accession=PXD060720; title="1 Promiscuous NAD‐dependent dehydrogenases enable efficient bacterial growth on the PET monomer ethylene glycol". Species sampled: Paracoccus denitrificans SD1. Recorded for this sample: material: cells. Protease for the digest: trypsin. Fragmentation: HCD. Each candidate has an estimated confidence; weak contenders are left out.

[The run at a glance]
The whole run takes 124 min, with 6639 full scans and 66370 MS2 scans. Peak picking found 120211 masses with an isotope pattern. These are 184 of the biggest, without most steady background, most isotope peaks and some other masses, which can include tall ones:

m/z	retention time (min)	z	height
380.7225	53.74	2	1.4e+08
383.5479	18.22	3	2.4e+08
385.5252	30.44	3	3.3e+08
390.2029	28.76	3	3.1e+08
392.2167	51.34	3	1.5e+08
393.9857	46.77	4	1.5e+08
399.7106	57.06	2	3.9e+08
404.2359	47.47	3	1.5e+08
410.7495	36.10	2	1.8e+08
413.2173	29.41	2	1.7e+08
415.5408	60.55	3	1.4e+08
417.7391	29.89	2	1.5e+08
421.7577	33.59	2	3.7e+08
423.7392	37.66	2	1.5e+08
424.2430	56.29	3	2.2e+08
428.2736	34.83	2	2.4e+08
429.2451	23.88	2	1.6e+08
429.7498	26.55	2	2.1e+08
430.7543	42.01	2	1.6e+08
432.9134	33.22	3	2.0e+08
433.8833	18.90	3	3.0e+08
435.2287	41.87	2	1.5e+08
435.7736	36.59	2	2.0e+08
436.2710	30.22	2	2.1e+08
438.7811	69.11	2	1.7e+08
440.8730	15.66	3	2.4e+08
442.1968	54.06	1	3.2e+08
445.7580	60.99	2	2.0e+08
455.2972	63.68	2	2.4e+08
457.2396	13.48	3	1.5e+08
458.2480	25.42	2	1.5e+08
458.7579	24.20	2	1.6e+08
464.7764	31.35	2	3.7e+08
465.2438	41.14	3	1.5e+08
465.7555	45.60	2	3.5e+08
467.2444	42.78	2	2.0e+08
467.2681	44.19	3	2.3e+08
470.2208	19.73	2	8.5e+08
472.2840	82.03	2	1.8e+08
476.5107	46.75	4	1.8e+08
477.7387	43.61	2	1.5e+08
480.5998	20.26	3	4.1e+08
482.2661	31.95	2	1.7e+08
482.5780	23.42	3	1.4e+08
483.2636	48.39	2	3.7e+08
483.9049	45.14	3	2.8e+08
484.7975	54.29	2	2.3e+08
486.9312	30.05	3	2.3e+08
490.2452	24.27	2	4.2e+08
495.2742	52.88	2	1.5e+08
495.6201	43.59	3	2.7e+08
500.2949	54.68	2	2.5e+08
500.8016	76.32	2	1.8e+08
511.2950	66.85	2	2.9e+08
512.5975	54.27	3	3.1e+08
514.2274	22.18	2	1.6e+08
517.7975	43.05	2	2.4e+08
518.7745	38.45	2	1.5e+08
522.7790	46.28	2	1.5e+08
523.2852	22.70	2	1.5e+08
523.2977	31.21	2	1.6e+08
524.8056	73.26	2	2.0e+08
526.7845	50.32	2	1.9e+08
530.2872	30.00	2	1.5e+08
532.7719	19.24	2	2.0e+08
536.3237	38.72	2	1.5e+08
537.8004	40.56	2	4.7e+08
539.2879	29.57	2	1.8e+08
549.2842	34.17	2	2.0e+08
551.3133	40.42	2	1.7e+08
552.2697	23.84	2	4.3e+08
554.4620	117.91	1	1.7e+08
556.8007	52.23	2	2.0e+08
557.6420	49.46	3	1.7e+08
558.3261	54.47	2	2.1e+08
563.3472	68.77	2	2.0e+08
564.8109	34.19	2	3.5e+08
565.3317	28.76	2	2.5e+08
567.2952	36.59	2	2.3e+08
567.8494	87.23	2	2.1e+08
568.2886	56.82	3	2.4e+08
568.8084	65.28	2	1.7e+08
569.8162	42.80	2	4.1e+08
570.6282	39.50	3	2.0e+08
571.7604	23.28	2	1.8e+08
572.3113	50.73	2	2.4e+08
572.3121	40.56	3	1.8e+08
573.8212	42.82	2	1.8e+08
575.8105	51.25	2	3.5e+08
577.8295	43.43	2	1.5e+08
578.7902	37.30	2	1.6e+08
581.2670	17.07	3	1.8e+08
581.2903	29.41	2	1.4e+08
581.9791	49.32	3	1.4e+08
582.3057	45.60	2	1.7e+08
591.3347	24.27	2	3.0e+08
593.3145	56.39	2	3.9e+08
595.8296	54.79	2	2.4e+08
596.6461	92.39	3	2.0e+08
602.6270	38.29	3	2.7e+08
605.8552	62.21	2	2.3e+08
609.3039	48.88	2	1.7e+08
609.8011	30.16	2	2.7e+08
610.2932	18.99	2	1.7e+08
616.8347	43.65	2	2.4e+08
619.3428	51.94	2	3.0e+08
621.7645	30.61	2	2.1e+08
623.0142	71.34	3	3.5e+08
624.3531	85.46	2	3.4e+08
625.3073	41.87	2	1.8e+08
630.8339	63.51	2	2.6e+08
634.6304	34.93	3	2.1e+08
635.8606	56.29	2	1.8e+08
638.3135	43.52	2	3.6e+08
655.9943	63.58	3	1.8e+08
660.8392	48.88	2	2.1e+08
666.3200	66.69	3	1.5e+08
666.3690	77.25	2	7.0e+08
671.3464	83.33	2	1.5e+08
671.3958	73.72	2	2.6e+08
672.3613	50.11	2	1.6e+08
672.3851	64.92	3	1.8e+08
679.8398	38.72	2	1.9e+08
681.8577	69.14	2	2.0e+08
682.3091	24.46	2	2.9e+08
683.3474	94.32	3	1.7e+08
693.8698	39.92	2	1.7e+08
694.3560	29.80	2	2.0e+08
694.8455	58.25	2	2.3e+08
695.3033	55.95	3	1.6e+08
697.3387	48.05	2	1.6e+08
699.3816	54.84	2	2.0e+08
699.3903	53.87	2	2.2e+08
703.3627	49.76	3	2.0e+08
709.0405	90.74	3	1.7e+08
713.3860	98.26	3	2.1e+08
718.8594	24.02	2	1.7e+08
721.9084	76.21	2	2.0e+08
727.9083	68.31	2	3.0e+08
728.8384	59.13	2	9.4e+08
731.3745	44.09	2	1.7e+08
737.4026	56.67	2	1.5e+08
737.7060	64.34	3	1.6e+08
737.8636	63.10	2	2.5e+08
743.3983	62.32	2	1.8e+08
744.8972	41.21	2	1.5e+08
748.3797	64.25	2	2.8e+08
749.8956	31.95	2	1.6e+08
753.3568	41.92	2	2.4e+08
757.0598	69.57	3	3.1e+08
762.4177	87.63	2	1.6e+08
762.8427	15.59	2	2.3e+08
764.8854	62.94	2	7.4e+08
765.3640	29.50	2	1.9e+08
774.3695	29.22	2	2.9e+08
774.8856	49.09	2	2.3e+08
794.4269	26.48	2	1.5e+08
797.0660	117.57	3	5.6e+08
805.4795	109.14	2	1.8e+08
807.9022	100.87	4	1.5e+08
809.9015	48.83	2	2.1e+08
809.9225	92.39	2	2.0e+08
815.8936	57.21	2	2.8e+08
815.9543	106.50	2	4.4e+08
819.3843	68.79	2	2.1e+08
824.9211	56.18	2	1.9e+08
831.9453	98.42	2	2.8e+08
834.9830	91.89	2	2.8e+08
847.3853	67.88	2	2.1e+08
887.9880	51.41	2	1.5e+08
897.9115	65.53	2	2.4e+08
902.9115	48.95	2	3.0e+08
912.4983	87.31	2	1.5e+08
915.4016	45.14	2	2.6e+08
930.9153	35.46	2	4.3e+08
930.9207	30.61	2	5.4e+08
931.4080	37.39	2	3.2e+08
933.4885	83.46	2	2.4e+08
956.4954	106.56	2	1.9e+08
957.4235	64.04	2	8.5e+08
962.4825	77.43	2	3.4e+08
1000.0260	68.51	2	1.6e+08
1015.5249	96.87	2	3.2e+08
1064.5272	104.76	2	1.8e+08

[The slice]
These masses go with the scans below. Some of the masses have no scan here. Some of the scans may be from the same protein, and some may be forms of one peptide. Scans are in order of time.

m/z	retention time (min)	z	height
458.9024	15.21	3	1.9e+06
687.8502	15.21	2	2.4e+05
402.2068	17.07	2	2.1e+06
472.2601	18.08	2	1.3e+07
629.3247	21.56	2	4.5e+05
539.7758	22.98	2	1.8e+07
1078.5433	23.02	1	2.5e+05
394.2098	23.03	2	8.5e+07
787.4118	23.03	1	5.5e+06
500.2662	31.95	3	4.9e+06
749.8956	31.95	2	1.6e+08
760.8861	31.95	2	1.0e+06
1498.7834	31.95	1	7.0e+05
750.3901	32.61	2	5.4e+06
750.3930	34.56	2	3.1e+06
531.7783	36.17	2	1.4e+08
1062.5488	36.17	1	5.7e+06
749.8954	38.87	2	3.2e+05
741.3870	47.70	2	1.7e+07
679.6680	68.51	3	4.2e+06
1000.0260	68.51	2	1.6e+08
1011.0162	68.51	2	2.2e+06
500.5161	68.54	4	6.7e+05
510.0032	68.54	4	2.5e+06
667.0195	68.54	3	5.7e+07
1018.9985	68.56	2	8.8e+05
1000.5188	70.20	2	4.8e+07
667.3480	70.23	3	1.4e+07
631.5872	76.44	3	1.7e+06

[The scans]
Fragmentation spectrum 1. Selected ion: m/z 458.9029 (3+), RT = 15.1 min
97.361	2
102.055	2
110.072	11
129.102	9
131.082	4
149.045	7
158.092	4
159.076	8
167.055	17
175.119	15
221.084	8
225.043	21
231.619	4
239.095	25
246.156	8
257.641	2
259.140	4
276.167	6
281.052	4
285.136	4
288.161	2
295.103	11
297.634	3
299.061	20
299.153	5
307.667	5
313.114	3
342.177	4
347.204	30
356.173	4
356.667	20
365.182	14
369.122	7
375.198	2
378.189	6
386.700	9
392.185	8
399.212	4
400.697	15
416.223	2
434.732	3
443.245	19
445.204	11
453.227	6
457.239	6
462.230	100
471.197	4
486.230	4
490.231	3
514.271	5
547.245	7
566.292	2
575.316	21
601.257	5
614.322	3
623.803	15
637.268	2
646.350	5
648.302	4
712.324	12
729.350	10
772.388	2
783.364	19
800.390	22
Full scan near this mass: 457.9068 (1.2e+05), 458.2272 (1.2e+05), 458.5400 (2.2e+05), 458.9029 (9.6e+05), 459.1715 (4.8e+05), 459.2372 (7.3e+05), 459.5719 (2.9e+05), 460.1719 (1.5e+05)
Peak labels:
ion	m/z
y1-NH3	158.092
y1	175.119
y4++	231.619
y2-NH3	259.140
y2	276.167
y5++	288.161
b5-NH3++	299.153
b5++	307.667
y3	347.204
b6-H2O++	356.173
b6-NH3++	356.667
b6++	365.182
b7-NH3++	392.185
b7++	400.697
y4-NH3	445.204
prec-NH3+++	453.227
b8++	457.239
y4	462.230
int DRVD	486.230
y10++	566.292
y5	575.316
b5	614.322
y11++	623.803
y6	646.350
b6-NH3	712.324
b6	729.350
b7-NH3	783.364
b7	800.390
Leading candidate: KDRVDDALN(deam)ATR
Est. probability: 98%

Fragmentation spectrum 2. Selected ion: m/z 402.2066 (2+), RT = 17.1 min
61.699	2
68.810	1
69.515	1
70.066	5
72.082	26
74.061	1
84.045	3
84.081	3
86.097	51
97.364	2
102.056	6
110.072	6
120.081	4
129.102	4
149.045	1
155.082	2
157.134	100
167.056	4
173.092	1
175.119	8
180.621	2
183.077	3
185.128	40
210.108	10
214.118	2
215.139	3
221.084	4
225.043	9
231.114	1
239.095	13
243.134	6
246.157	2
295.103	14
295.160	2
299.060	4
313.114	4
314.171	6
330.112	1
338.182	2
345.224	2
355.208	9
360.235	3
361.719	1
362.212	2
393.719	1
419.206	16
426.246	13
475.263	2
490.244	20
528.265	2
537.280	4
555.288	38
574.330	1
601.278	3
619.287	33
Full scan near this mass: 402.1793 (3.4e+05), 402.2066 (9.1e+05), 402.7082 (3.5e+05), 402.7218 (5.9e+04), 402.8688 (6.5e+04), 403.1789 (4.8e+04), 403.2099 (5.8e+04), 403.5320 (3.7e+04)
Peak labels:
ion	m/z
immonium P	70.066
immonium E-H2O	84.045
immonium L/I	86.097
immonium E	102.056
a2	157.134
y1	175.119
b2	185.128
int LE-CO	215.139
int LE	243.134
b3	314.171
y3-CH4SO	355.208
y3	419.206
y4-CH4SO	426.246
y4	490.244
y5-CH4SO	555.288
y5-H2O	601.278
y5	619.287
Leading candidate: ALEAPM(ox)R
Est. probability: 98%

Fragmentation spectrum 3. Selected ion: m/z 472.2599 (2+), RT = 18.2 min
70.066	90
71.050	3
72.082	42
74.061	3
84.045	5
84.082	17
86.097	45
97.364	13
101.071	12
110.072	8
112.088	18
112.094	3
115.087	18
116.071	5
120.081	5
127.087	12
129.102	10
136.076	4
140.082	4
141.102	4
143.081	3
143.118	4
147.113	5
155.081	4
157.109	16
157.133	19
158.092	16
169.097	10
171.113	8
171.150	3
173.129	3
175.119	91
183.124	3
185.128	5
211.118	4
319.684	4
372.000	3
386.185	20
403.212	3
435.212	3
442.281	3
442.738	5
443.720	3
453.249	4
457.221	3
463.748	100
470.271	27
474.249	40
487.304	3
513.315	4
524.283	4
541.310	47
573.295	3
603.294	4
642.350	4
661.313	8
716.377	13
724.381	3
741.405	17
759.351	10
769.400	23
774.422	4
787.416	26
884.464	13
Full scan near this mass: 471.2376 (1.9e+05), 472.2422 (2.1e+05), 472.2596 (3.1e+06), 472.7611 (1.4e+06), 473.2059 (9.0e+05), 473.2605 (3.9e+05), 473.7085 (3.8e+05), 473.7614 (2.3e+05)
Peak labels:
ion	m/z
immonium P	70.066
immonium E-H2O	84.045
immonium L/I	86.097
immonium R-NH3	112.088
int AP-CO	141.102
y1-H2O	157.109
int AL-CO	157.133
y1-NH3	158.092
int AP	169.097
y1	175.119
int AL	185.128
b2-NH3	211.118
b6++	319.684
y3-NH3	386.185
y3	403.212
b4-NH3	453.249
y4-NH3	457.221
prec-NH3++	463.748
b4	470.271
y4	474.249
a5	513.315
b5-NH3	524.283
b5	541.310
y5	603.294
y6	716.377
a7	741.405
b7	769.400
y7	787.416
Leading candidate: RALEAPMR
Est. probability: 99%

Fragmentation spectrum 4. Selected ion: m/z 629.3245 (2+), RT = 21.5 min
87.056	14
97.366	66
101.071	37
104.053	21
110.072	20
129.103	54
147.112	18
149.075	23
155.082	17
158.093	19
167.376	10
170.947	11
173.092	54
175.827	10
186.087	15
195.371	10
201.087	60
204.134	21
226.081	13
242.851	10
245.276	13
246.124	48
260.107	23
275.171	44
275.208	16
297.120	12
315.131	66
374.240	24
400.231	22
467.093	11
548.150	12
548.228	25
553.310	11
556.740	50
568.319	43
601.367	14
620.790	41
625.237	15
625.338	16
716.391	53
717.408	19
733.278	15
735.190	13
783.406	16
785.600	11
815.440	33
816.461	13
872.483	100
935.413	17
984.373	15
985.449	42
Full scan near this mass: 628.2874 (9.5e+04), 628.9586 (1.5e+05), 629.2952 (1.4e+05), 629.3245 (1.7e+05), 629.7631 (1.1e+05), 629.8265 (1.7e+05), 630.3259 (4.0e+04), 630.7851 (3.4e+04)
Peak labels:
ion	m/z
immonium N	87.056
y1-H2O	129.103
y1	147.112
a2	173.092
b2	201.087
y2	204.134
y3	275.171
b3-H2O	297.120
b3	315.131
y4	374.240
y7	601.367
y8	716.391
y10	872.483
Leading candidate: AENAGVDGAVVAGK
Est. probability: 99%

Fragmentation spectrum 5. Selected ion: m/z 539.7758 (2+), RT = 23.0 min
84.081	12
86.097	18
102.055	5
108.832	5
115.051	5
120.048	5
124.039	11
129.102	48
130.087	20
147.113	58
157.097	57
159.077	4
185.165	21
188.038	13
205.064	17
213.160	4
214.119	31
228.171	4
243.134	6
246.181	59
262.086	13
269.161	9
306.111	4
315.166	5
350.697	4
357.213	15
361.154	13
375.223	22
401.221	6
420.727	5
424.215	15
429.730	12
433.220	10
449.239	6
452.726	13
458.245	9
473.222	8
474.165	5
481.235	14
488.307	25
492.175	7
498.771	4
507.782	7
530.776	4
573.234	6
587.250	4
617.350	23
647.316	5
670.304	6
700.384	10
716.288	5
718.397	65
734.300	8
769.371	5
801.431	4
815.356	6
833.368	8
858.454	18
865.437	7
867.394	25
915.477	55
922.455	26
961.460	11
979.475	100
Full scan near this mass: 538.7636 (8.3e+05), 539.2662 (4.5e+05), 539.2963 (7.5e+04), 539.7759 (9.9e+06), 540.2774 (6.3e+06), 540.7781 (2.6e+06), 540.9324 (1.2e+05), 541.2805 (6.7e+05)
Peak labels:
ion	m/z
immonium K-NH3	84.081
immonium L/I	86.097
immonium E	102.055
int GG	115.051
a2	129.102
y1-NH3	130.087
y1	147.113
b2	157.097
int GM(ox)	205.064
b3	214.119
y2-H2O	228.171
int EI	243.134
y2	246.181
int GGM(ox)	262.086
int GM(ox)T	306.111
y6-H2O++	350.697
y3-H2O	357.213
b4	361.154
y3	375.223
y7-CH4SO++	401.221
y7-H2O++	424.215
y7++	433.220
y8-H2O++	452.726
int TEIE	473.222
y9-H2O++	481.235
y4	488.307
prec-H2O++	530.776
b6-H2O	573.234
y5	617.350
y6-H2O	700.384
y6	718.397
b8-CH4SO	769.371
y7-CH4SO	801.431
b8-H2O	815.356
b8	833.368
y8-CH4SO	858.454
y7	865.437
y9-CH4SO	915.477
y8	922.455
y9-H2O	961.460
y9	979.475
Leading candidate: VGGM(ox)TEIEVK
Est. probability: 99%

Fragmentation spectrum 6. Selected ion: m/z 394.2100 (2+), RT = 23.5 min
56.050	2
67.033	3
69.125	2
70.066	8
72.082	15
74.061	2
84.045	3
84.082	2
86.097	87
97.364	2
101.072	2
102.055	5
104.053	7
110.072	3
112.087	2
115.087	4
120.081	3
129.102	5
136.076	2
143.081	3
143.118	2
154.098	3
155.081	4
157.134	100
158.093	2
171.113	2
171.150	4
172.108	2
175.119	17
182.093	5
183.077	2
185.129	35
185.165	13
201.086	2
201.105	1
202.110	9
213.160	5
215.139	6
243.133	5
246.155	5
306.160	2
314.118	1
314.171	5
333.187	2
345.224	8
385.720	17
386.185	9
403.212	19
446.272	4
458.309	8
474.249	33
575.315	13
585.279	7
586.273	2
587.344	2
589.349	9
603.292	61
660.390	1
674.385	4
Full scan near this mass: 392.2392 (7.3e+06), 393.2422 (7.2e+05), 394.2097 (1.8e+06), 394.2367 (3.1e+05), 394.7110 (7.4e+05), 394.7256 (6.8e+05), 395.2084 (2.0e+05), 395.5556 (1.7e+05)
Against scan 2, this peptide measures about 15.99 Da lighter. The peaks in common include that scan's b2, b3 and y1. Shifted by that mass: that scan's y3 to 403.212, y4 to 474.249, y5 to 603.292.
Peak labels:
ion	m/z
immonium P	70.066
immonium E-H2O	84.045
immonium L/I	86.097
immonium E	102.055
immonium M	104.053
immonium R-NH3	112.087
a2	157.134
y1-NH3	158.093
y1	175.119
int EA-H2O	183.077
b2	185.129
int EA	201.086
int LE-CO	215.139
int LE	243.133
y2	306.160
b3	314.171
y3-NH3	386.185
y3	403.212
y4	474.249
y5-H2O	585.279
y5	603.292
Leading candidate: ALEAPMR
Est. probability: 99%
Probably co-isolated: QAMLVAR [z=2] - y2 246.155, y3 345.224, y4 458.309, y5 589.349, y6 660.390

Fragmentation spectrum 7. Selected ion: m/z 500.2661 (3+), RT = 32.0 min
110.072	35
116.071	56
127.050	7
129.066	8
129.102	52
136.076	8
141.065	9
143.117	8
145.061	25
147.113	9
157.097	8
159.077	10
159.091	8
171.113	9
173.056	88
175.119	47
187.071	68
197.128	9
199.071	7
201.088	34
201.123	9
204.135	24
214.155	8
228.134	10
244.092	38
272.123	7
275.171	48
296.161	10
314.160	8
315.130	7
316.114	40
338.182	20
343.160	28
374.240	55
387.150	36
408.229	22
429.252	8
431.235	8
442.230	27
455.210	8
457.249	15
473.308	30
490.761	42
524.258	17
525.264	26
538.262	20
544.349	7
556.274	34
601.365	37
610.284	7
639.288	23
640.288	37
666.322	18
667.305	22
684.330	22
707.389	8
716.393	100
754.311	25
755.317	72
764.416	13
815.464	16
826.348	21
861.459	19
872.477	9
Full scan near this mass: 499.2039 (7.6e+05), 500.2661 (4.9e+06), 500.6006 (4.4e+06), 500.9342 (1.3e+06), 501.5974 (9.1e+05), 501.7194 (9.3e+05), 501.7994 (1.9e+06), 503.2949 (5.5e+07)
Compared with scan 4, this peptide measures about 241.14 Da heavier. The peaks in common include scan 4's y1, y2, y3, y4, y7, y8 and y10. Moved by the same mass: scan 4's b2 to 442.230 (b4 here), b3 to 556.274 (b5 here).
Peak labels:
ion	m/z
y1-H2O	129.102
y1	147.113
y2	204.135
a2	214.155
int AGV	228.134
int GVD	272.123
y3	275.171
b3-NH3	296.161
int AEN	315.130
int AGVD	343.160
y4	374.240
b4	442.230
y5	473.308
b5-H2O	538.262
y6	544.349
b5	556.274
y7	601.365
b6-NH3	610.284
b7-H2O	666.322
b7-NH3	667.305
b7	684.330
y8	716.393
y9	815.464
y10	872.477
Leading candidate: QIAENAGVDGAVVAGK
Est. probability: 99%
Probably co-isolated: DGADDWYR [z=2] - b2 173.056, y1 175.119, b3 244.092, y2 338.182, y3 524.258, y4 639.288, y5 754.311

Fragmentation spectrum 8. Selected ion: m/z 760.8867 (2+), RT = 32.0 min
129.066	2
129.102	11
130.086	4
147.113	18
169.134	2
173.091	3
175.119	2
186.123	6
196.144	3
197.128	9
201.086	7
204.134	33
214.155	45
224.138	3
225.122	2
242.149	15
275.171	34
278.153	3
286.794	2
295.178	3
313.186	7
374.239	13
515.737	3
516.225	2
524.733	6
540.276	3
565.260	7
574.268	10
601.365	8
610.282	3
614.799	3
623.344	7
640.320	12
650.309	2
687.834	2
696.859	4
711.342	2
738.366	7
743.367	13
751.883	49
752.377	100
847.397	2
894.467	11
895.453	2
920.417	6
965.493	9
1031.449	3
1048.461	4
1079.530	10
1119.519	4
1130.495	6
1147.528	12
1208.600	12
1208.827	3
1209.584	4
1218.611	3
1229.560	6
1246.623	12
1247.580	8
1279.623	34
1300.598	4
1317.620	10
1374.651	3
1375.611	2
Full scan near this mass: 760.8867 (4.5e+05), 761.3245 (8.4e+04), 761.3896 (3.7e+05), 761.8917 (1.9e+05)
Compared with scan 7, the neutral mass is about 21.98 Da heavier. The peaks in common include scan 7's y1, y2, y3, y4 and y7. Moved by the same mass: that scan's y8 to 738.366, y10 to 894.467.
Peak labels:
ion	m/z
int AG	129.066
y1-H2O	129.102
y1-NH3	130.086
y1	147.113
int AE-CO	173.091
y2-H2O	186.123
int AE	201.086
y2	204.134
a2	214.155
b2-H2O	224.138
b2-NH3	225.122
b2	242.149
y3	275.171
b3-H2O	295.178
b3	313.186
y4	374.239
y12++	540.276
y7	601.365
b6-NH3	610.282
y14++	640.320
y15++	696.859
y8	738.366
prec-H2O++	751.883
prec-NH3++	752.377
y10	894.467
b9	920.417
y11	965.493
b11-NH3	1031.449
b11	1048.461
y12	1079.530
b12-NH3	1130.495
b12	1147.528
y13	1208.600
a13	1218.611
b13-NH3	1229.560
b13	1246.623
y14	1279.623
b14-NH3	1300.598
b14	1317.620
b15	1374.651
Leading candidate: QIAENAGVDGAVVAGK, carrying a sodium ion in place of a proton (+21.982 Da) at an undetermined site
Est. probability: 90%

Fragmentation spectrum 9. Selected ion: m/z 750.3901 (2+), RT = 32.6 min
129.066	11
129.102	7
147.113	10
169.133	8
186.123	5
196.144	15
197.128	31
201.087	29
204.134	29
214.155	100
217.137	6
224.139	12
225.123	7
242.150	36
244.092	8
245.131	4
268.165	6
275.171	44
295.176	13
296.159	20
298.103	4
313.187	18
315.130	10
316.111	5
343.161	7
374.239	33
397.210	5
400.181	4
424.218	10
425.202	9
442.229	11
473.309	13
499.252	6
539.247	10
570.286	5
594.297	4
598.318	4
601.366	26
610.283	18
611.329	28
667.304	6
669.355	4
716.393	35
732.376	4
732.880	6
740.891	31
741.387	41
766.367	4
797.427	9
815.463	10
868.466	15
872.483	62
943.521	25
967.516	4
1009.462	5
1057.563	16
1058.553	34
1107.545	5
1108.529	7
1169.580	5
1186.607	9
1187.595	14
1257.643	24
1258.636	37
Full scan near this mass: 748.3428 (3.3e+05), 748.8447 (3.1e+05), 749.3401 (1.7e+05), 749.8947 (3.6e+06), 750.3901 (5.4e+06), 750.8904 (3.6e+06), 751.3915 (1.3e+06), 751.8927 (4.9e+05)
Compared with scan 7, the neutral mass is about 0.99 Da heavier. Recurring here: scan 7's y2, y3, y4, y5, y7, y8, y9 and y10.
Peak labels:
ion	m/z
int AG	129.066
y1-H2O	129.102
y1	147.113
y2-H2O	186.123
int AE	201.087
y2	204.134
a2	214.155
b2-H2O	224.139
b2-NH3	225.123
b2	242.150
int N(deam)AG	244.092
y3	275.171
b3-H2O	295.176
b3-NH3	296.159
int AEN(deam)-H2O	298.103
b3	313.187
int AEN(deam)	316.111
int N(deam)AGV	343.161
y4	374.239
b4-H2O	424.218
b4-NH3	425.202
b4	442.229
y5	473.309
b5-H2O	539.247
y13++	594.297
y7	601.366
b6-H2O	610.283
b7-H2O	667.304
y8	716.393
prec-H2O++	741.387
b8-H2O	766.367
y9	815.463
y10	872.483
y11	943.521
b11-H2O	1009.462
y12	1058.553
b12-H2O	1108.529
y13-H2O	1169.580
y13	1187.595
y14	1258.636
Leading candidate: QIAEN(deam)AGVDGAVVAGK
Est. probability: 90%
Could also be: QIAENAGVDGAVVAGK isolated at M+1 (confidence 5%)

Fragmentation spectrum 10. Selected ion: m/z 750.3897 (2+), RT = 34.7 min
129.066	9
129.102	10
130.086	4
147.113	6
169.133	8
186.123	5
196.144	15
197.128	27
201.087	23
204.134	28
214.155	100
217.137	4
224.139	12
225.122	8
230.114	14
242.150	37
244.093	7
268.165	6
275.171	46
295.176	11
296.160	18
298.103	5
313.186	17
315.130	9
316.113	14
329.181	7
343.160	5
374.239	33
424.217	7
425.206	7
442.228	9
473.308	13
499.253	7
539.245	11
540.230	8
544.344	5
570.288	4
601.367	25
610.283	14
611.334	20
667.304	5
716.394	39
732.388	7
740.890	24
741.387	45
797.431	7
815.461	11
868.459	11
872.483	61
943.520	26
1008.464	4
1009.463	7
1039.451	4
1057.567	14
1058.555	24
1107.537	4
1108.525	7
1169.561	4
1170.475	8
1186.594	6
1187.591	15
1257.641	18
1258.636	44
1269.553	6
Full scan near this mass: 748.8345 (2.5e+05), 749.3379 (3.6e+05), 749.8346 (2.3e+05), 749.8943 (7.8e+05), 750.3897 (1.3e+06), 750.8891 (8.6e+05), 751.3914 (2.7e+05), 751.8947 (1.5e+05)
The same precursor as scan 9, but 2 min later. Recurring here: that scan's y7, y8, y9, y10, y11, y12, y13 and y14.
Peak labels:
ion	m/z
int AG	129.066
y1-H2O	129.102
y1-NH3	130.086
y1	147.113
y2-H2O	186.123
int AE	201.087
y2	204.134
a2	214.155
b2-H2O	224.139
b2-NH3	225.122
b2	242.150
int N(deam)AG	244.093
y3	275.171
b3-H2O	295.176
b3-NH3	296.160
int AEN(deam)-H2O	298.103
b3	313.186
int AEN(deam)	316.113
int N(deam)AGV	343.160
y4	374.239
b4-H2O	424.217
b4-NH3	425.206
b4	442.228
y5	473.308
b5-H2O	539.245
b5-NH3	540.230
y6	544.344
y7	601.367
b6-H2O	610.283
b7-H2O	667.304
y8	716.394
prec-H2O++	741.387
y9	815.461
y10	872.483
y11	943.520
b11-H2O	1009.463
y12	1058.555
b12-H2O	1108.525
y13	1187.591
y14	1258.636
Leading candidate: QIAEN(deam)AGVDGAVVAGK
Est. probability: 98%

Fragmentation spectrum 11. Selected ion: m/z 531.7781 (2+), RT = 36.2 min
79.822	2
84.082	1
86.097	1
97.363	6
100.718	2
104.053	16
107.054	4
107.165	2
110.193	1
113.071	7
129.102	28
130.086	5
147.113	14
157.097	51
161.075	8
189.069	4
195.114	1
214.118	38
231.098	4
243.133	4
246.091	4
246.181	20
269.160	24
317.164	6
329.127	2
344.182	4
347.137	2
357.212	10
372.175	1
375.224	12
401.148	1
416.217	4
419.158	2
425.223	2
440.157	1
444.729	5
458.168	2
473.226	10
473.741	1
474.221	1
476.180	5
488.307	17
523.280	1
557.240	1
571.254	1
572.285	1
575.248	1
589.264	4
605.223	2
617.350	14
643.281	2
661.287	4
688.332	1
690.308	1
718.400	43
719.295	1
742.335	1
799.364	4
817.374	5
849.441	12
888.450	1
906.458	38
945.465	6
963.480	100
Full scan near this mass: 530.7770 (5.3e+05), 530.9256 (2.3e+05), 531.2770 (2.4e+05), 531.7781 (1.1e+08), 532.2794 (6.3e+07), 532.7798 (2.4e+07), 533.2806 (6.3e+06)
Relative to scan 5, this peptide measures about 16.00 Da lighter. Recurring here: scan 5's b2, b3, y1, y2, y3, y4, y5 and y6. Moved by the same mass, divided by the ion's charge: scan 5's b8 to 817.374, y7 to 849.441, y7++ to 425.223, y8 to 906.458, y9 to 963.480.
Peak labels:
ion	m/z
immonium K-NH3	84.082
immonium L/I	86.097
immonium M	104.053
a2	129.102
y1-NH3	130.086
y1	147.113
b2	157.097
int GM-CO	161.075
int GM	189.069
b3	214.118
int TE	231.098
int EI	243.133
int GGM	246.091
y2	246.181
int TEI	344.182
int GGMT	347.137
y3-H2O	357.212
int EIE	372.175
y3	375.224
y7-H2O++	416.217
int GMTE	419.158
y7++	425.223
y8-H2O++	444.729
int TEIE	473.226
y4	488.307
b6-H2O	557.240
b6	575.248
y5	617.350
b7	688.332
y6	718.400
b8-H2O	799.364
b8	817.374
y7	849.441
y8-H2O	888.450
y8	906.458
y9-H2O	945.465
y9	963.480
Leading candidate: VGGMTEIEVK
Est. probability: 99%

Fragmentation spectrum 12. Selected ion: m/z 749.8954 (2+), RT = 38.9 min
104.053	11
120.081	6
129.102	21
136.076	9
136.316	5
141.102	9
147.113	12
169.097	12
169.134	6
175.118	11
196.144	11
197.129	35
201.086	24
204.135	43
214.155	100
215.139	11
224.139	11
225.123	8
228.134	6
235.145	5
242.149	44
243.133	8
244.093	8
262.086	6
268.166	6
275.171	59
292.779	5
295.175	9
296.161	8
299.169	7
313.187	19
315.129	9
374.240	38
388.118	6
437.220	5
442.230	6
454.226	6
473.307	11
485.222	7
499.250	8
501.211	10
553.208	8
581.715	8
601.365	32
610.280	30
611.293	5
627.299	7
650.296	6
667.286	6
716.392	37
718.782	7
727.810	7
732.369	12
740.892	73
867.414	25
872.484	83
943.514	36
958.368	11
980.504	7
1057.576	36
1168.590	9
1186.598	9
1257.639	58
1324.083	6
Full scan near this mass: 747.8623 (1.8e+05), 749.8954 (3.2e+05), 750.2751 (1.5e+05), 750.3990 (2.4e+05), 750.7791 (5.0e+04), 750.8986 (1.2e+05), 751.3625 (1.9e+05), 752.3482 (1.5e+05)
The same neutral mass as scan 7, at another charge, but 7 min later. Recurring here: scan 7's y1, y2, y3, y4, y5, y7, y8 and y10.
Peak labels:
ion	m/z
y1-H2O	129.102
y1	147.113
int AE	201.086
y2	204.135
a2	214.155
b2-H2O	224.139
b2-NH3	225.123
int AGV	228.134
b2	242.149
int EN	244.093
y3	275.171
b3-H2O	295.175
b3-NH3	296.161
b3	313.187
int AEN	315.129
y4	374.240
b4	442.230
y5	473.307
y7	601.365
b6-NH3	610.280
y8	716.392
prec-H2O++	740.892
y10	872.484
y11	943.514
y13-H2O	1168.590
y13	1186.598
y14	1257.639
Leading candidate: QIAENAGVDGAVVAGK
Est. probability: 99%

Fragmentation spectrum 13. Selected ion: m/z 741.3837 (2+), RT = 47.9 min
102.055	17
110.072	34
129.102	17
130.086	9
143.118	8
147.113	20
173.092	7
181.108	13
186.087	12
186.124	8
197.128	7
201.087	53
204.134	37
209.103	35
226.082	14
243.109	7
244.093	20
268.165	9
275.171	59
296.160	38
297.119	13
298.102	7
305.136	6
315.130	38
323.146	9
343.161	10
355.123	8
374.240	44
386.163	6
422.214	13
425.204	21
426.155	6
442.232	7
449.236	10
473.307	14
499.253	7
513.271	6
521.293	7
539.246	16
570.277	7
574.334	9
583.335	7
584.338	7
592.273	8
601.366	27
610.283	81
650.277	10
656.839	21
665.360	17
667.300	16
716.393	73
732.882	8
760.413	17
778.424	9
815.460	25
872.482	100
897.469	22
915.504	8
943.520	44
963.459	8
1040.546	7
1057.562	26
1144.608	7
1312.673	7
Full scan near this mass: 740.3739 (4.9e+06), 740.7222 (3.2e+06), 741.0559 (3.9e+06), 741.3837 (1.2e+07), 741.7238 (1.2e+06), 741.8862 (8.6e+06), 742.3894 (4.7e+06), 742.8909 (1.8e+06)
Compared with scan 12, the neutral mass is about 17.02 Da lighter. Recurring here: scan 12's y2, y3, y4, y5, y7, y8, y10 and y11. Moved by the same mass: that scan's b3 to 296.160, b4 to 425.204.
Peak labels:
ion	m/z
immonium E	102.055
y1-H2O	129.102
y1-NH3	130.086
y1	147.113
int AE-CO	173.092
int NA	186.087
y2-H2O	186.124
a2	197.128
int AE	201.087
y2	204.134
int EN-H2O	226.082
int NAG	243.109
int EN	244.093
a3	268.165
y3	275.171
b3	296.160
int AEN-H2O	297.119
int AEN	315.130
int AGVD	343.161
y4	374.240
b4	425.204
y5	473.307
b5	539.246
y7-NH3	584.338
b6-H2O	592.273
y7	601.366
b6	610.283
b7-NH3	650.277
b7	667.300
y8	716.393
y9	815.460
y10	872.482
y11	943.520
y12	1057.562
Leading candidate: (pyro)-QIAENAGVDGAVVAGK
Est. probability: 99%

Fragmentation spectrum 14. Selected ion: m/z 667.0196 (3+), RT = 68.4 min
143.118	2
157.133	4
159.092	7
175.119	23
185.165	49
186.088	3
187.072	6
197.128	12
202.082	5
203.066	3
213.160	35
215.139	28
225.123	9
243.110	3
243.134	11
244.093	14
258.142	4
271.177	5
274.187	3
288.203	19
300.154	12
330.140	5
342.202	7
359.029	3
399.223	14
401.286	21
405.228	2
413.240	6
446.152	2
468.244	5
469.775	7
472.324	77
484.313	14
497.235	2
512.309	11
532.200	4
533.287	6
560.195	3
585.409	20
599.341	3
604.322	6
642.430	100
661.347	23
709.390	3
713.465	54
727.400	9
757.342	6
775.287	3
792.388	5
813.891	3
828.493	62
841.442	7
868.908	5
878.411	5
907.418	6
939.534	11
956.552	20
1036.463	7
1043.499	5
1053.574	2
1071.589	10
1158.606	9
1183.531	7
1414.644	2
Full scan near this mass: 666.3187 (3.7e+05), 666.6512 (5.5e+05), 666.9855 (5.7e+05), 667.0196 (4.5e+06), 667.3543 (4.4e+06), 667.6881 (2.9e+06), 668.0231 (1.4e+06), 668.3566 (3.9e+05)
Peak labels:
ion	m/z
y1	175.119
a2	185.165
int AN	186.088
int EG	187.072
int NS	202.082
int SD	203.066
b2	213.160
int LE-CO	215.139
int LE-H2O	225.123
int GAN	243.110
int LE	243.134
int DQ	244.093
y2-NH3	271.177
y2	288.203
int LEG	300.154
int SGAN	330.140
b3	342.202
b4	399.223
y3	401.286
int LEGL	413.240
int SDQD	446.152
y9-H2O++	469.775
y4	472.324
a5	484.313
b5	512.309
y5	585.409
b6	599.341
y6	642.430
prec-NH3+++	661.347
b8-H2O	709.390
y7	713.465
b8	727.400
y8	828.493
b9	841.442
y9-NH3	939.534
y9	956.552
b11	1043.499
y10-H2O	1053.574
y10	1071.589
y11	1158.606
b15	1414.644
Leading candidate: VLEGLSGANSDQDAGIAIIR
Est. probability: 99%

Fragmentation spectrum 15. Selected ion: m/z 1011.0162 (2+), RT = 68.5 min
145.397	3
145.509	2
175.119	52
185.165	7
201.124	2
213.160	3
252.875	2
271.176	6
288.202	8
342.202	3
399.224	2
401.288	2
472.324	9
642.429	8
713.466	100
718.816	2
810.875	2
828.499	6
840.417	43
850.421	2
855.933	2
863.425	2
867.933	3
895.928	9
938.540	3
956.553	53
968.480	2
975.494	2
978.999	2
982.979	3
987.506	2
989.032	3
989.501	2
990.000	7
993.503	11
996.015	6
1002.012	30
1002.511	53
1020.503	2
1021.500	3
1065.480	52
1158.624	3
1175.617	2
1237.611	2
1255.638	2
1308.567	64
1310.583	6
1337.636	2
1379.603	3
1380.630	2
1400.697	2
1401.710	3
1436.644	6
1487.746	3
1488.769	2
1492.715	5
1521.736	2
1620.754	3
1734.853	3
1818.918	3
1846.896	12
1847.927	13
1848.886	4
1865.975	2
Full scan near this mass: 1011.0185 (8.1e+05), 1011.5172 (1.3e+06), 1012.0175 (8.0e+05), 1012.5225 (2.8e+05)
Peak labels: -
Leading candidate: unassigned

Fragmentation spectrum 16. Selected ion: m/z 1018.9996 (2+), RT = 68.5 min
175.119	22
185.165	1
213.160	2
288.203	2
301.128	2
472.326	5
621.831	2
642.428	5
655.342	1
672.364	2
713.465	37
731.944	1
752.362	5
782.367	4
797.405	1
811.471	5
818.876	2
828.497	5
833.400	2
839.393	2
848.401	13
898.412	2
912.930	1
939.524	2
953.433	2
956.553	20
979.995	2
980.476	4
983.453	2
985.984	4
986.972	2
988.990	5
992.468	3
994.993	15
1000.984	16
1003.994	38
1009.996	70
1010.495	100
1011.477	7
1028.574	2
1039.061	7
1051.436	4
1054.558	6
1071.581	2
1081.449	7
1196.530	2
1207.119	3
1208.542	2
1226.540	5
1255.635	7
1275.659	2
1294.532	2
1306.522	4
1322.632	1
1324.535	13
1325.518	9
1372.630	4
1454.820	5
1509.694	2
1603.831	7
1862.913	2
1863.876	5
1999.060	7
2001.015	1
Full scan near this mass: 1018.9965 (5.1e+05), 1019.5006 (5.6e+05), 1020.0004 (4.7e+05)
Peak labels:
ion	m/z
y1	175.119
a2	185.165
b2	213.160
y2	288.203
y4	472.326
y6	642.428
y7	713.465
y8-NH3	811.471
y8	828.497
y18++	912.930
y9-NH3	939.524
y9	956.553
prec-H2O++	1009.996
prec-NH3++	1010.495
y10-NH3	1054.558
y10	1071.581
b11	1081.449
y12-NH3	1255.635
b13-H2O	1306.522
b13	1324.535
Leading candidate: VLEGLSGANSDQDAGIAIIR, carrying a calcium ion in place of two protons (+37.947 Da) at an undetermined site
Est. probability: 40%

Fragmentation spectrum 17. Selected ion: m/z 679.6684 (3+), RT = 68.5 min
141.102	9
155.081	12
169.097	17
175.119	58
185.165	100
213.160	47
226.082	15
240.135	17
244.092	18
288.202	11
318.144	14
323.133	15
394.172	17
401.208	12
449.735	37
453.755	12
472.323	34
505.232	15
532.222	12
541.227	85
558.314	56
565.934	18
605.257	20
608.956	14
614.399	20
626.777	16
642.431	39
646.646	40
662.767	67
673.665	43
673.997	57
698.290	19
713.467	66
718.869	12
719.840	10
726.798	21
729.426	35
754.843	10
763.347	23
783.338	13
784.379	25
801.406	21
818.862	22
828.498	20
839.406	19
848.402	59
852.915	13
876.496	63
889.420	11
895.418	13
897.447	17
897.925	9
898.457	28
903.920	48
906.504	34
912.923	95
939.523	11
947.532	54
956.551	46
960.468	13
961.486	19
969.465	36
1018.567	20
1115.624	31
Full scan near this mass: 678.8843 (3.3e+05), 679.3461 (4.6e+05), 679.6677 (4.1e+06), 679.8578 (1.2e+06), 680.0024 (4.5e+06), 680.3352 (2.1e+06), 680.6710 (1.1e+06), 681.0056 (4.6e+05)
Compared with scan 14, this peptide measures about 37.95 Da heavier. The peaks in common include scan 14's b2, y1, y2, y4, y6, y7, y8 and y9.
Peak labels:
ion	m/z
y1	175.119
a2	185.165
b2	213.160
int QD	244.092
y2	288.202
y4	472.323
y17+++	565.934
y18+++	608.956
y6	642.431
y19+++	646.646
prec-H2O+++	673.665
prec-NH3+++	673.997
y7	713.467
y14++	719.840
y15-NH3++	754.843
y15++	763.347
y8	828.498
y17++	848.402
y18-H2O++	903.920
y18++	912.923
y9-NH3	939.523
y9	956.551
y19-H2O++	960.468
y19++	969.465
Leading candidate: VLEGLSGANSDQDAGIAIIR plus a calcium ion in place of two protons (+37.947 Da), site not determined
Est. probability: 90%

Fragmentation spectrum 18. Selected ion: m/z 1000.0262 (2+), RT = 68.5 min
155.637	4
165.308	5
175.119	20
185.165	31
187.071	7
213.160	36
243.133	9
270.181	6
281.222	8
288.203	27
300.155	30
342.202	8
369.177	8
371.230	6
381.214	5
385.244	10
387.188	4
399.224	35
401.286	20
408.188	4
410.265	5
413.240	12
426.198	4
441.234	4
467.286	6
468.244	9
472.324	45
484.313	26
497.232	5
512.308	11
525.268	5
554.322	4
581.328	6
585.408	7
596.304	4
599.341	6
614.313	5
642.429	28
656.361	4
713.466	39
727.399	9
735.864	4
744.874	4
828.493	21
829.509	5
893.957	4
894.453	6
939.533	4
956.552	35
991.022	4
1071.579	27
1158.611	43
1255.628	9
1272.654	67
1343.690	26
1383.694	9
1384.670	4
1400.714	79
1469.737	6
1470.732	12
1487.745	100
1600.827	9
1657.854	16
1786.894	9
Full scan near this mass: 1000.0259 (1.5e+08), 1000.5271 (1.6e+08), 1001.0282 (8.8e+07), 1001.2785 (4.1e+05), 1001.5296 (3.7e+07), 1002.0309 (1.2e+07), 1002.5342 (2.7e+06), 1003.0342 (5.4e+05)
The same neutral mass as scan 14, in a different charge state and at about the same time. The peaks in common include that scan's y4, y5, y6, y7, y8, y9, y10 and y11.
Peak labels:
ion	m/z
y1	175.119
a2	185.165
int EG	187.071
b2	213.160
int LE	243.133
y2	288.203
int LEG	300.155
b3	342.202
a4	371.230
b4-H2O	381.214
int EGLS	387.188
b4	399.224
y3	401.286
int LEGL	413.240
y4	472.324
a5	484.313
b5	512.308
b6-H2O	581.328
y5	585.408
b6	599.341
y6	642.429
b7	656.361
y7	713.466
b8	727.399
y15-NH3++	735.864
y8	828.493
y18++	893.957
y18++ isotope	894.453
y9-NH3	939.533
y9	956.552
prec-H2O++	991.022
y10	1071.579
y11	1158.611
y12-NH3	1255.628
y12	1272.654
y13	1343.690
y14-NH3	1383.694
y14	1400.714
y15-H2O	1469.737
y15	1487.745
y16	1600.827
y17	1657.854
y18	1786.894
Leading candidate: VLEGLSGANSDQDAGIAIIR
Est. probability: 99%

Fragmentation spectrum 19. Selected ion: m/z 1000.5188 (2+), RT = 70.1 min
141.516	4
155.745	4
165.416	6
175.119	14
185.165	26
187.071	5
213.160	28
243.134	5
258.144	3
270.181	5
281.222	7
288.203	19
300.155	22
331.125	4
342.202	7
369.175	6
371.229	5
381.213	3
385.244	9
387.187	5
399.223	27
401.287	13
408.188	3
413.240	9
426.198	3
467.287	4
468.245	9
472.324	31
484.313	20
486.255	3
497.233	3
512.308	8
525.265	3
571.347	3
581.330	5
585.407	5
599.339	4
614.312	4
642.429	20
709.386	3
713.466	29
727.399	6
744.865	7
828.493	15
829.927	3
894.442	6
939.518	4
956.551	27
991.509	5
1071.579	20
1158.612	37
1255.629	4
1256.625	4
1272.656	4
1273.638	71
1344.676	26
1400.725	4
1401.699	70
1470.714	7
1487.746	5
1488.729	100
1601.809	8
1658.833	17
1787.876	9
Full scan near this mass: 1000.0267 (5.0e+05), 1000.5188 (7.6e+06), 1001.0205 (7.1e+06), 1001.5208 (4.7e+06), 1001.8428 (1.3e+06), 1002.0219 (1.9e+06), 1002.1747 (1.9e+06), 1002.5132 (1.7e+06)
Compared with scan 18, this peptide measures about 0.99 Da heavier. Shared peaks include that scan's y4, y5, y6, y7, y8, y9, y10 and y11. Shifted by that mass: that scan's y12 to 1273.638, y13 to 1344.676, y14 to 1401.699, y15 to 1488.729, y16 to 1601.809.
Peak labels:
ion	m/z
y1	175.119
a2	185.165
int EG	187.071
b2	213.160
int LE	243.134
int GLS	258.144
y2	288.203
int LEG	300.155
int SDQ	331.125
b3	342.202
a4	371.229
b4-H2O	381.213
int EGLS	387.187
b4	399.223
y3	401.287
int LEGL	413.240
y4	472.324
a5	484.313
b5	512.308
a6	571.347
b6-H2O	581.330
y5	585.407
b6	599.339
y6	642.429
b8-H2O	709.386
y7	713.466
b8	727.399
y15++	744.865
y8	828.493
y17++	829.927
y18++	894.442
y9-NH3	939.518
y9	956.551
prec-H2O++	991.509
y10	1071.579
y11	1158.612
y12-H2O	1255.629
y12-H2O isotope	1256.625
y12	1273.638
y13	1344.676
y14	1401.699
y15-H2O	1470.714
y15	1488.729
y16	1601.809
y17	1658.833
y18	1787.876
Leading candidate: VLEGLSGAN(deam)SDQDAGIAIIR
Est. probability: 99%

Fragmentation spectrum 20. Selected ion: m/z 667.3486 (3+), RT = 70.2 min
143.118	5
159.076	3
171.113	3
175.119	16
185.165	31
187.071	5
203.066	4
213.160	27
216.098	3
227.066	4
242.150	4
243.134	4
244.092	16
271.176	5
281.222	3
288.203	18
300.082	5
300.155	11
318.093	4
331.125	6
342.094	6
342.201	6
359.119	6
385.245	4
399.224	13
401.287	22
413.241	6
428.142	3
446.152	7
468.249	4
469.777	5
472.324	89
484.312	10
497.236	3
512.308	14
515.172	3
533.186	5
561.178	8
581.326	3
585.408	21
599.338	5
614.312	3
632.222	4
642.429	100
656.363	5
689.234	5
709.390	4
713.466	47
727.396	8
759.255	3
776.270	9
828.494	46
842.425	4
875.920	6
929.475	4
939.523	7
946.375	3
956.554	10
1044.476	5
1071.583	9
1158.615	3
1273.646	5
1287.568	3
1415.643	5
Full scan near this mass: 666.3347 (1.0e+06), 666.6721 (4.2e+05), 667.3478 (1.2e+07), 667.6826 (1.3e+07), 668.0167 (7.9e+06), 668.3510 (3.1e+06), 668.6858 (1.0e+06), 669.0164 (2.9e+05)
Same neutral mass as scan 19, in a different charge state and at about the same time. Shared peaks include scan 19's y5, y6, y7, y8, y9, y10, y11 and y12.
Peak labels:
ion	m/z
int GL-CO	143.118
int EG-CO	159.076
int GL	171.113
y1	175.119
a2	185.165
int EG	187.071
int N(deam)S	203.066
b2	213.160
int SGA	216.098
int AGI	242.150
int LE	243.134
int DQ	244.092
y2-NH3	271.176
y2	288.203
int N(deam)SD-H2O	300.082
int LEG	300.155
int N(deam)SD	318.093
int SDQ	331.125
b3	342.201
int DQD	359.119
b4	399.224
y3	401.287
int LEGL	413.241
int N(deam)SDQ	446.152
y9-H2O++	469.777
y4	472.324
a5	484.312
b5	512.308
b6-H2O	581.326
y5	585.408
b6	599.338
y6	642.429
b7	656.363
b8-H2O	709.390
y7	713.466
b8	727.396
y8	828.494
b9	842.425
y9-NH3	939.523
y9	956.554
b11	1044.476
y10	1071.583
y11	1158.615
y12	1273.646
b13	1287.568
Leading candidate: VLEGLSGAN(deam)SDQDAGIAIIR
Est. probability: 99%

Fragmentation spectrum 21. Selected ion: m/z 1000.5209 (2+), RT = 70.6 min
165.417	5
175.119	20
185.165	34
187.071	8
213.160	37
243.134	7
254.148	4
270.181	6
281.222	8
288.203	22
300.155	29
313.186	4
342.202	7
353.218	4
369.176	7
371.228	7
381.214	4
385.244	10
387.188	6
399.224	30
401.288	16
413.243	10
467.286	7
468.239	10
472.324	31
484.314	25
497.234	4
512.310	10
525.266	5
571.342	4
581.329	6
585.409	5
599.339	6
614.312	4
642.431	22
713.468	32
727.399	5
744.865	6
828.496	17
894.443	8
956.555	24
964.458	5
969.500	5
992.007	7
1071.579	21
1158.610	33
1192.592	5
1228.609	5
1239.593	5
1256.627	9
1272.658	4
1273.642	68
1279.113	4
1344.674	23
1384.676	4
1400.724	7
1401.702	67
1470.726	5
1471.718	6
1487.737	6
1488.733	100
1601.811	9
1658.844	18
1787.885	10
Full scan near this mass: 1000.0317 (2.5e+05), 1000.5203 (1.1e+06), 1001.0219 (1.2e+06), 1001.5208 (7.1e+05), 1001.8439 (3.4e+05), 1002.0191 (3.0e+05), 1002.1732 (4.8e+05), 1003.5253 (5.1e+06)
Same neutral mass as scan 20, at another charge and at about the same time. Recurring here: that scan's y5, y6, y7, y8, y9, y10, y11 and y12.
Peak labels:
ion	m/z
y1	175.119
a2	185.165
int EG	187.071
b2	213.160
int LE	243.134
y2	288.203
int LEG	300.155
int AGIA	313.186
b3	342.202
a4	371.228
b4-H2O	381.214
int EGLS	387.188
b4	399.224
y3	401.288
int LEGL	413.243
y4	472.324
a5	484.314
b5	512.310
a6	571.342
b6-H2O	581.329
y5	585.409
b6	599.339
y6	642.431
y7	713.468
b8	727.399
y15++	744.865
y8	828.496
y18++	894.443
y9	956.555
prec-NH3++	992.007
y10	1071.579
y11	1158.610
y12	1273.642
y13	1344.674
y14-NH3	1384.676
y14	1401.702
y15-H2O	1470.726
y15-NH3	1471.718
y15	1488.733
y16	1601.811
y17	1658.844
y18	1787.885
Leading candidate: VLEGLSGAN(deam)SDQDAGIAIIR
Est. probability: 99%

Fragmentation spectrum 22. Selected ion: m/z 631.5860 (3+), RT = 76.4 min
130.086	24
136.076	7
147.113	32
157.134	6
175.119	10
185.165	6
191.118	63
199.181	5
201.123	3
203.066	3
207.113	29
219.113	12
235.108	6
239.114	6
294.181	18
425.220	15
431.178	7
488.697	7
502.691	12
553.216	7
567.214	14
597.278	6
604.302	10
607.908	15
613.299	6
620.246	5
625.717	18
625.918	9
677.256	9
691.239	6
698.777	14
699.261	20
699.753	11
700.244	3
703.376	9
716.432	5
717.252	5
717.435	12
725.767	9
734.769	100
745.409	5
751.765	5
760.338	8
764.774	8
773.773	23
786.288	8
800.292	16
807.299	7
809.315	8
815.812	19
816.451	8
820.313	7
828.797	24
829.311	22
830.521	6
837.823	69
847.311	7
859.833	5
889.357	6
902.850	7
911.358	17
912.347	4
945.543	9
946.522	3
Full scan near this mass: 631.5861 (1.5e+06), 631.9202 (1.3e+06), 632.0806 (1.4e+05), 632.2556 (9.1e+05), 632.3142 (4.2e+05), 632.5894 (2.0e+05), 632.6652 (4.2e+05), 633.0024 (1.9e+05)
Peak labels:
ion	m/z
y1-NH3	130.086
immonium Y	136.076
y1	147.113
a2	191.118
b2	219.113
y2	294.181
y3	425.220
y15+++	607.908
prec-NH3+++	625.918
y6	760.338
y13++	809.315
y14-NH3++	829.311
y14++	837.823
y15-NH3++	902.850
y15++	911.358
Leading candidate: AFGFNAQTEEYGDMFK + a calcium ion in place of two protons (+37.947 Da) (site open)
Est. probability: 90%

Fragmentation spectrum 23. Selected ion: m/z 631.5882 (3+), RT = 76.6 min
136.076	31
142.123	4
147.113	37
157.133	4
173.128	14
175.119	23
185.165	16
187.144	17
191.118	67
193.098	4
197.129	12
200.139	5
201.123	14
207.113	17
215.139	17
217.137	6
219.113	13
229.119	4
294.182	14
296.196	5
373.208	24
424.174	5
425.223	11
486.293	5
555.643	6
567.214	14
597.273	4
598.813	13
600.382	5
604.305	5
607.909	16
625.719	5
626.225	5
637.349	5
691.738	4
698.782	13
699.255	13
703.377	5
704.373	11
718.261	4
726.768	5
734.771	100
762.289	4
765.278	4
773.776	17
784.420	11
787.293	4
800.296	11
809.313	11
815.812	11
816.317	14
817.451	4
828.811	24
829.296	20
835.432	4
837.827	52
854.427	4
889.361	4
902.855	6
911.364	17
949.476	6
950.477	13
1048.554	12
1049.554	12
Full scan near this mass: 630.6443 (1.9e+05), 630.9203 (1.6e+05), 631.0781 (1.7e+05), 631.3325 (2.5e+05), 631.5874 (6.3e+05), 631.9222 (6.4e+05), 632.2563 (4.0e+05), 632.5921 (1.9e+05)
The same precursor as scan 22 and at about the same time. The peaks in common include scan 22's b2, y1, y2, y3, y13++, y14++, y15++ and y15+++.
Peak labels:
ion	m/z
immonium Y	136.076
y1	147.113
a2	191.118
b2	219.113
y2	294.182
y3	425.223
y5	597.273
y15+++	607.909
y12-H2O++	726.768
y13++	809.313
y14-H2O++	828.811
y14++	837.827
y15-NH3++	902.855
y15++	911.364
Leading candidate: AFGFNAQTEEYGDMFK + a calcium ion in place of two protons (+37.947 Da) (site open)
Est. probability: 90%

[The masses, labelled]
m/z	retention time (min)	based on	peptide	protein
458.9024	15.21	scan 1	KDRVDDALN(deam)ATR	groEL1
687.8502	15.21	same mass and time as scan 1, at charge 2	KDRVDDALN(deam)ATR	groEL1
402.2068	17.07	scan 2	ALEAPM(ox)R	groEL1
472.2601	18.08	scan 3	RALEAPMR	groEL1
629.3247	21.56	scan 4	AENAGVDGAVVAGK	groEL1
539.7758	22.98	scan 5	VGGM(ox)TEIEVK	groEL1
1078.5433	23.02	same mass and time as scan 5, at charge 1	VGGM(ox)TEIEVK	groEL1
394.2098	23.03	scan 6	ALEAPMR	groEL1
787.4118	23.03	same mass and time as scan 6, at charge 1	ALEAPMR	groEL1
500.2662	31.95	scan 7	QIAENAGVDGAVVAGK	groEL1
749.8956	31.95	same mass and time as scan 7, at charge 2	QIAENAGVDGAVVAGK	groEL1
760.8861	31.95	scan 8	QIAENAGVDGAVVAGK + a sodium ion in place of a proton (+21.982 Da) (site open)	groEL1
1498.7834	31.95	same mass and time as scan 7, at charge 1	QIAENAGVDGAVVAGK	groEL1
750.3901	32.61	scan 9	QIAEN(deam)AGVDGAVVAGK	groEL1
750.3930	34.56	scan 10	QIAEN(deam)AGVDGAVVAGK	groEL1
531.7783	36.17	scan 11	VGGMTEIEVK	groEL1
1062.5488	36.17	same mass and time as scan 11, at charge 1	VGGMTEIEVK	groEL1
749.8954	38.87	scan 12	QIAENAGVDGAVVAGK	groEL1
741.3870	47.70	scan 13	(pyro)-QIAENAGVDGAVVAGK	groEL1
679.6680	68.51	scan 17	VLEGLSGANSDQDAGIAIIR and a calcium ion in place of two protons (+37.947 Da), position not fixed by the fragments	groEL1
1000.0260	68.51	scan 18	VLEGLSGANSDQDAGIAIIR	groEL1
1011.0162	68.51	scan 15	unknown	-
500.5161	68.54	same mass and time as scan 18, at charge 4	VLEGLSGANSDQDAGIAIIR	groEL1
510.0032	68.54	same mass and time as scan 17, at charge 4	VLEGLSGANSDQDAGIAIIR and a calcium ion in place of two protons (+37.947 Da), position not fixed by the fragments	groEL1
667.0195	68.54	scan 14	VLEGLSGANSDQDAGIAIIR	groEL1
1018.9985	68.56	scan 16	VLEGLSGANSDQDAGIAIIR and a calcium ion in place of two protons (+37.947 Da), position not fixed by the fragments (only a guess)	groEL1, if the peptide is right
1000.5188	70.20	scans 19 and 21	VLEGLSGAN(deam)SDQDAGIAIIR	groEL1
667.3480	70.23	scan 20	VLEGLSGAN(deam)SDQDAGIAIIR	groEL1
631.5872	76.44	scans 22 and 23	AFGFNAQTEEYGDMFK with a calcium ion in place of two protons (+37.947 Da) (unlocalised)	groEL1

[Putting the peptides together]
- Scans 1, 2, 3, 4, 5, 6, 7, 8, 9, 10, 11, 12, 13, 14, 17, 18, 19, 20, 21, 22 and 23: 8 peptides of Chaperonin GroEL (groEL1, A1B877). These scans cover residues 381-390, 393-404, 425-468 and 476-491 of its 545 residues. Scan 16 may belong here too.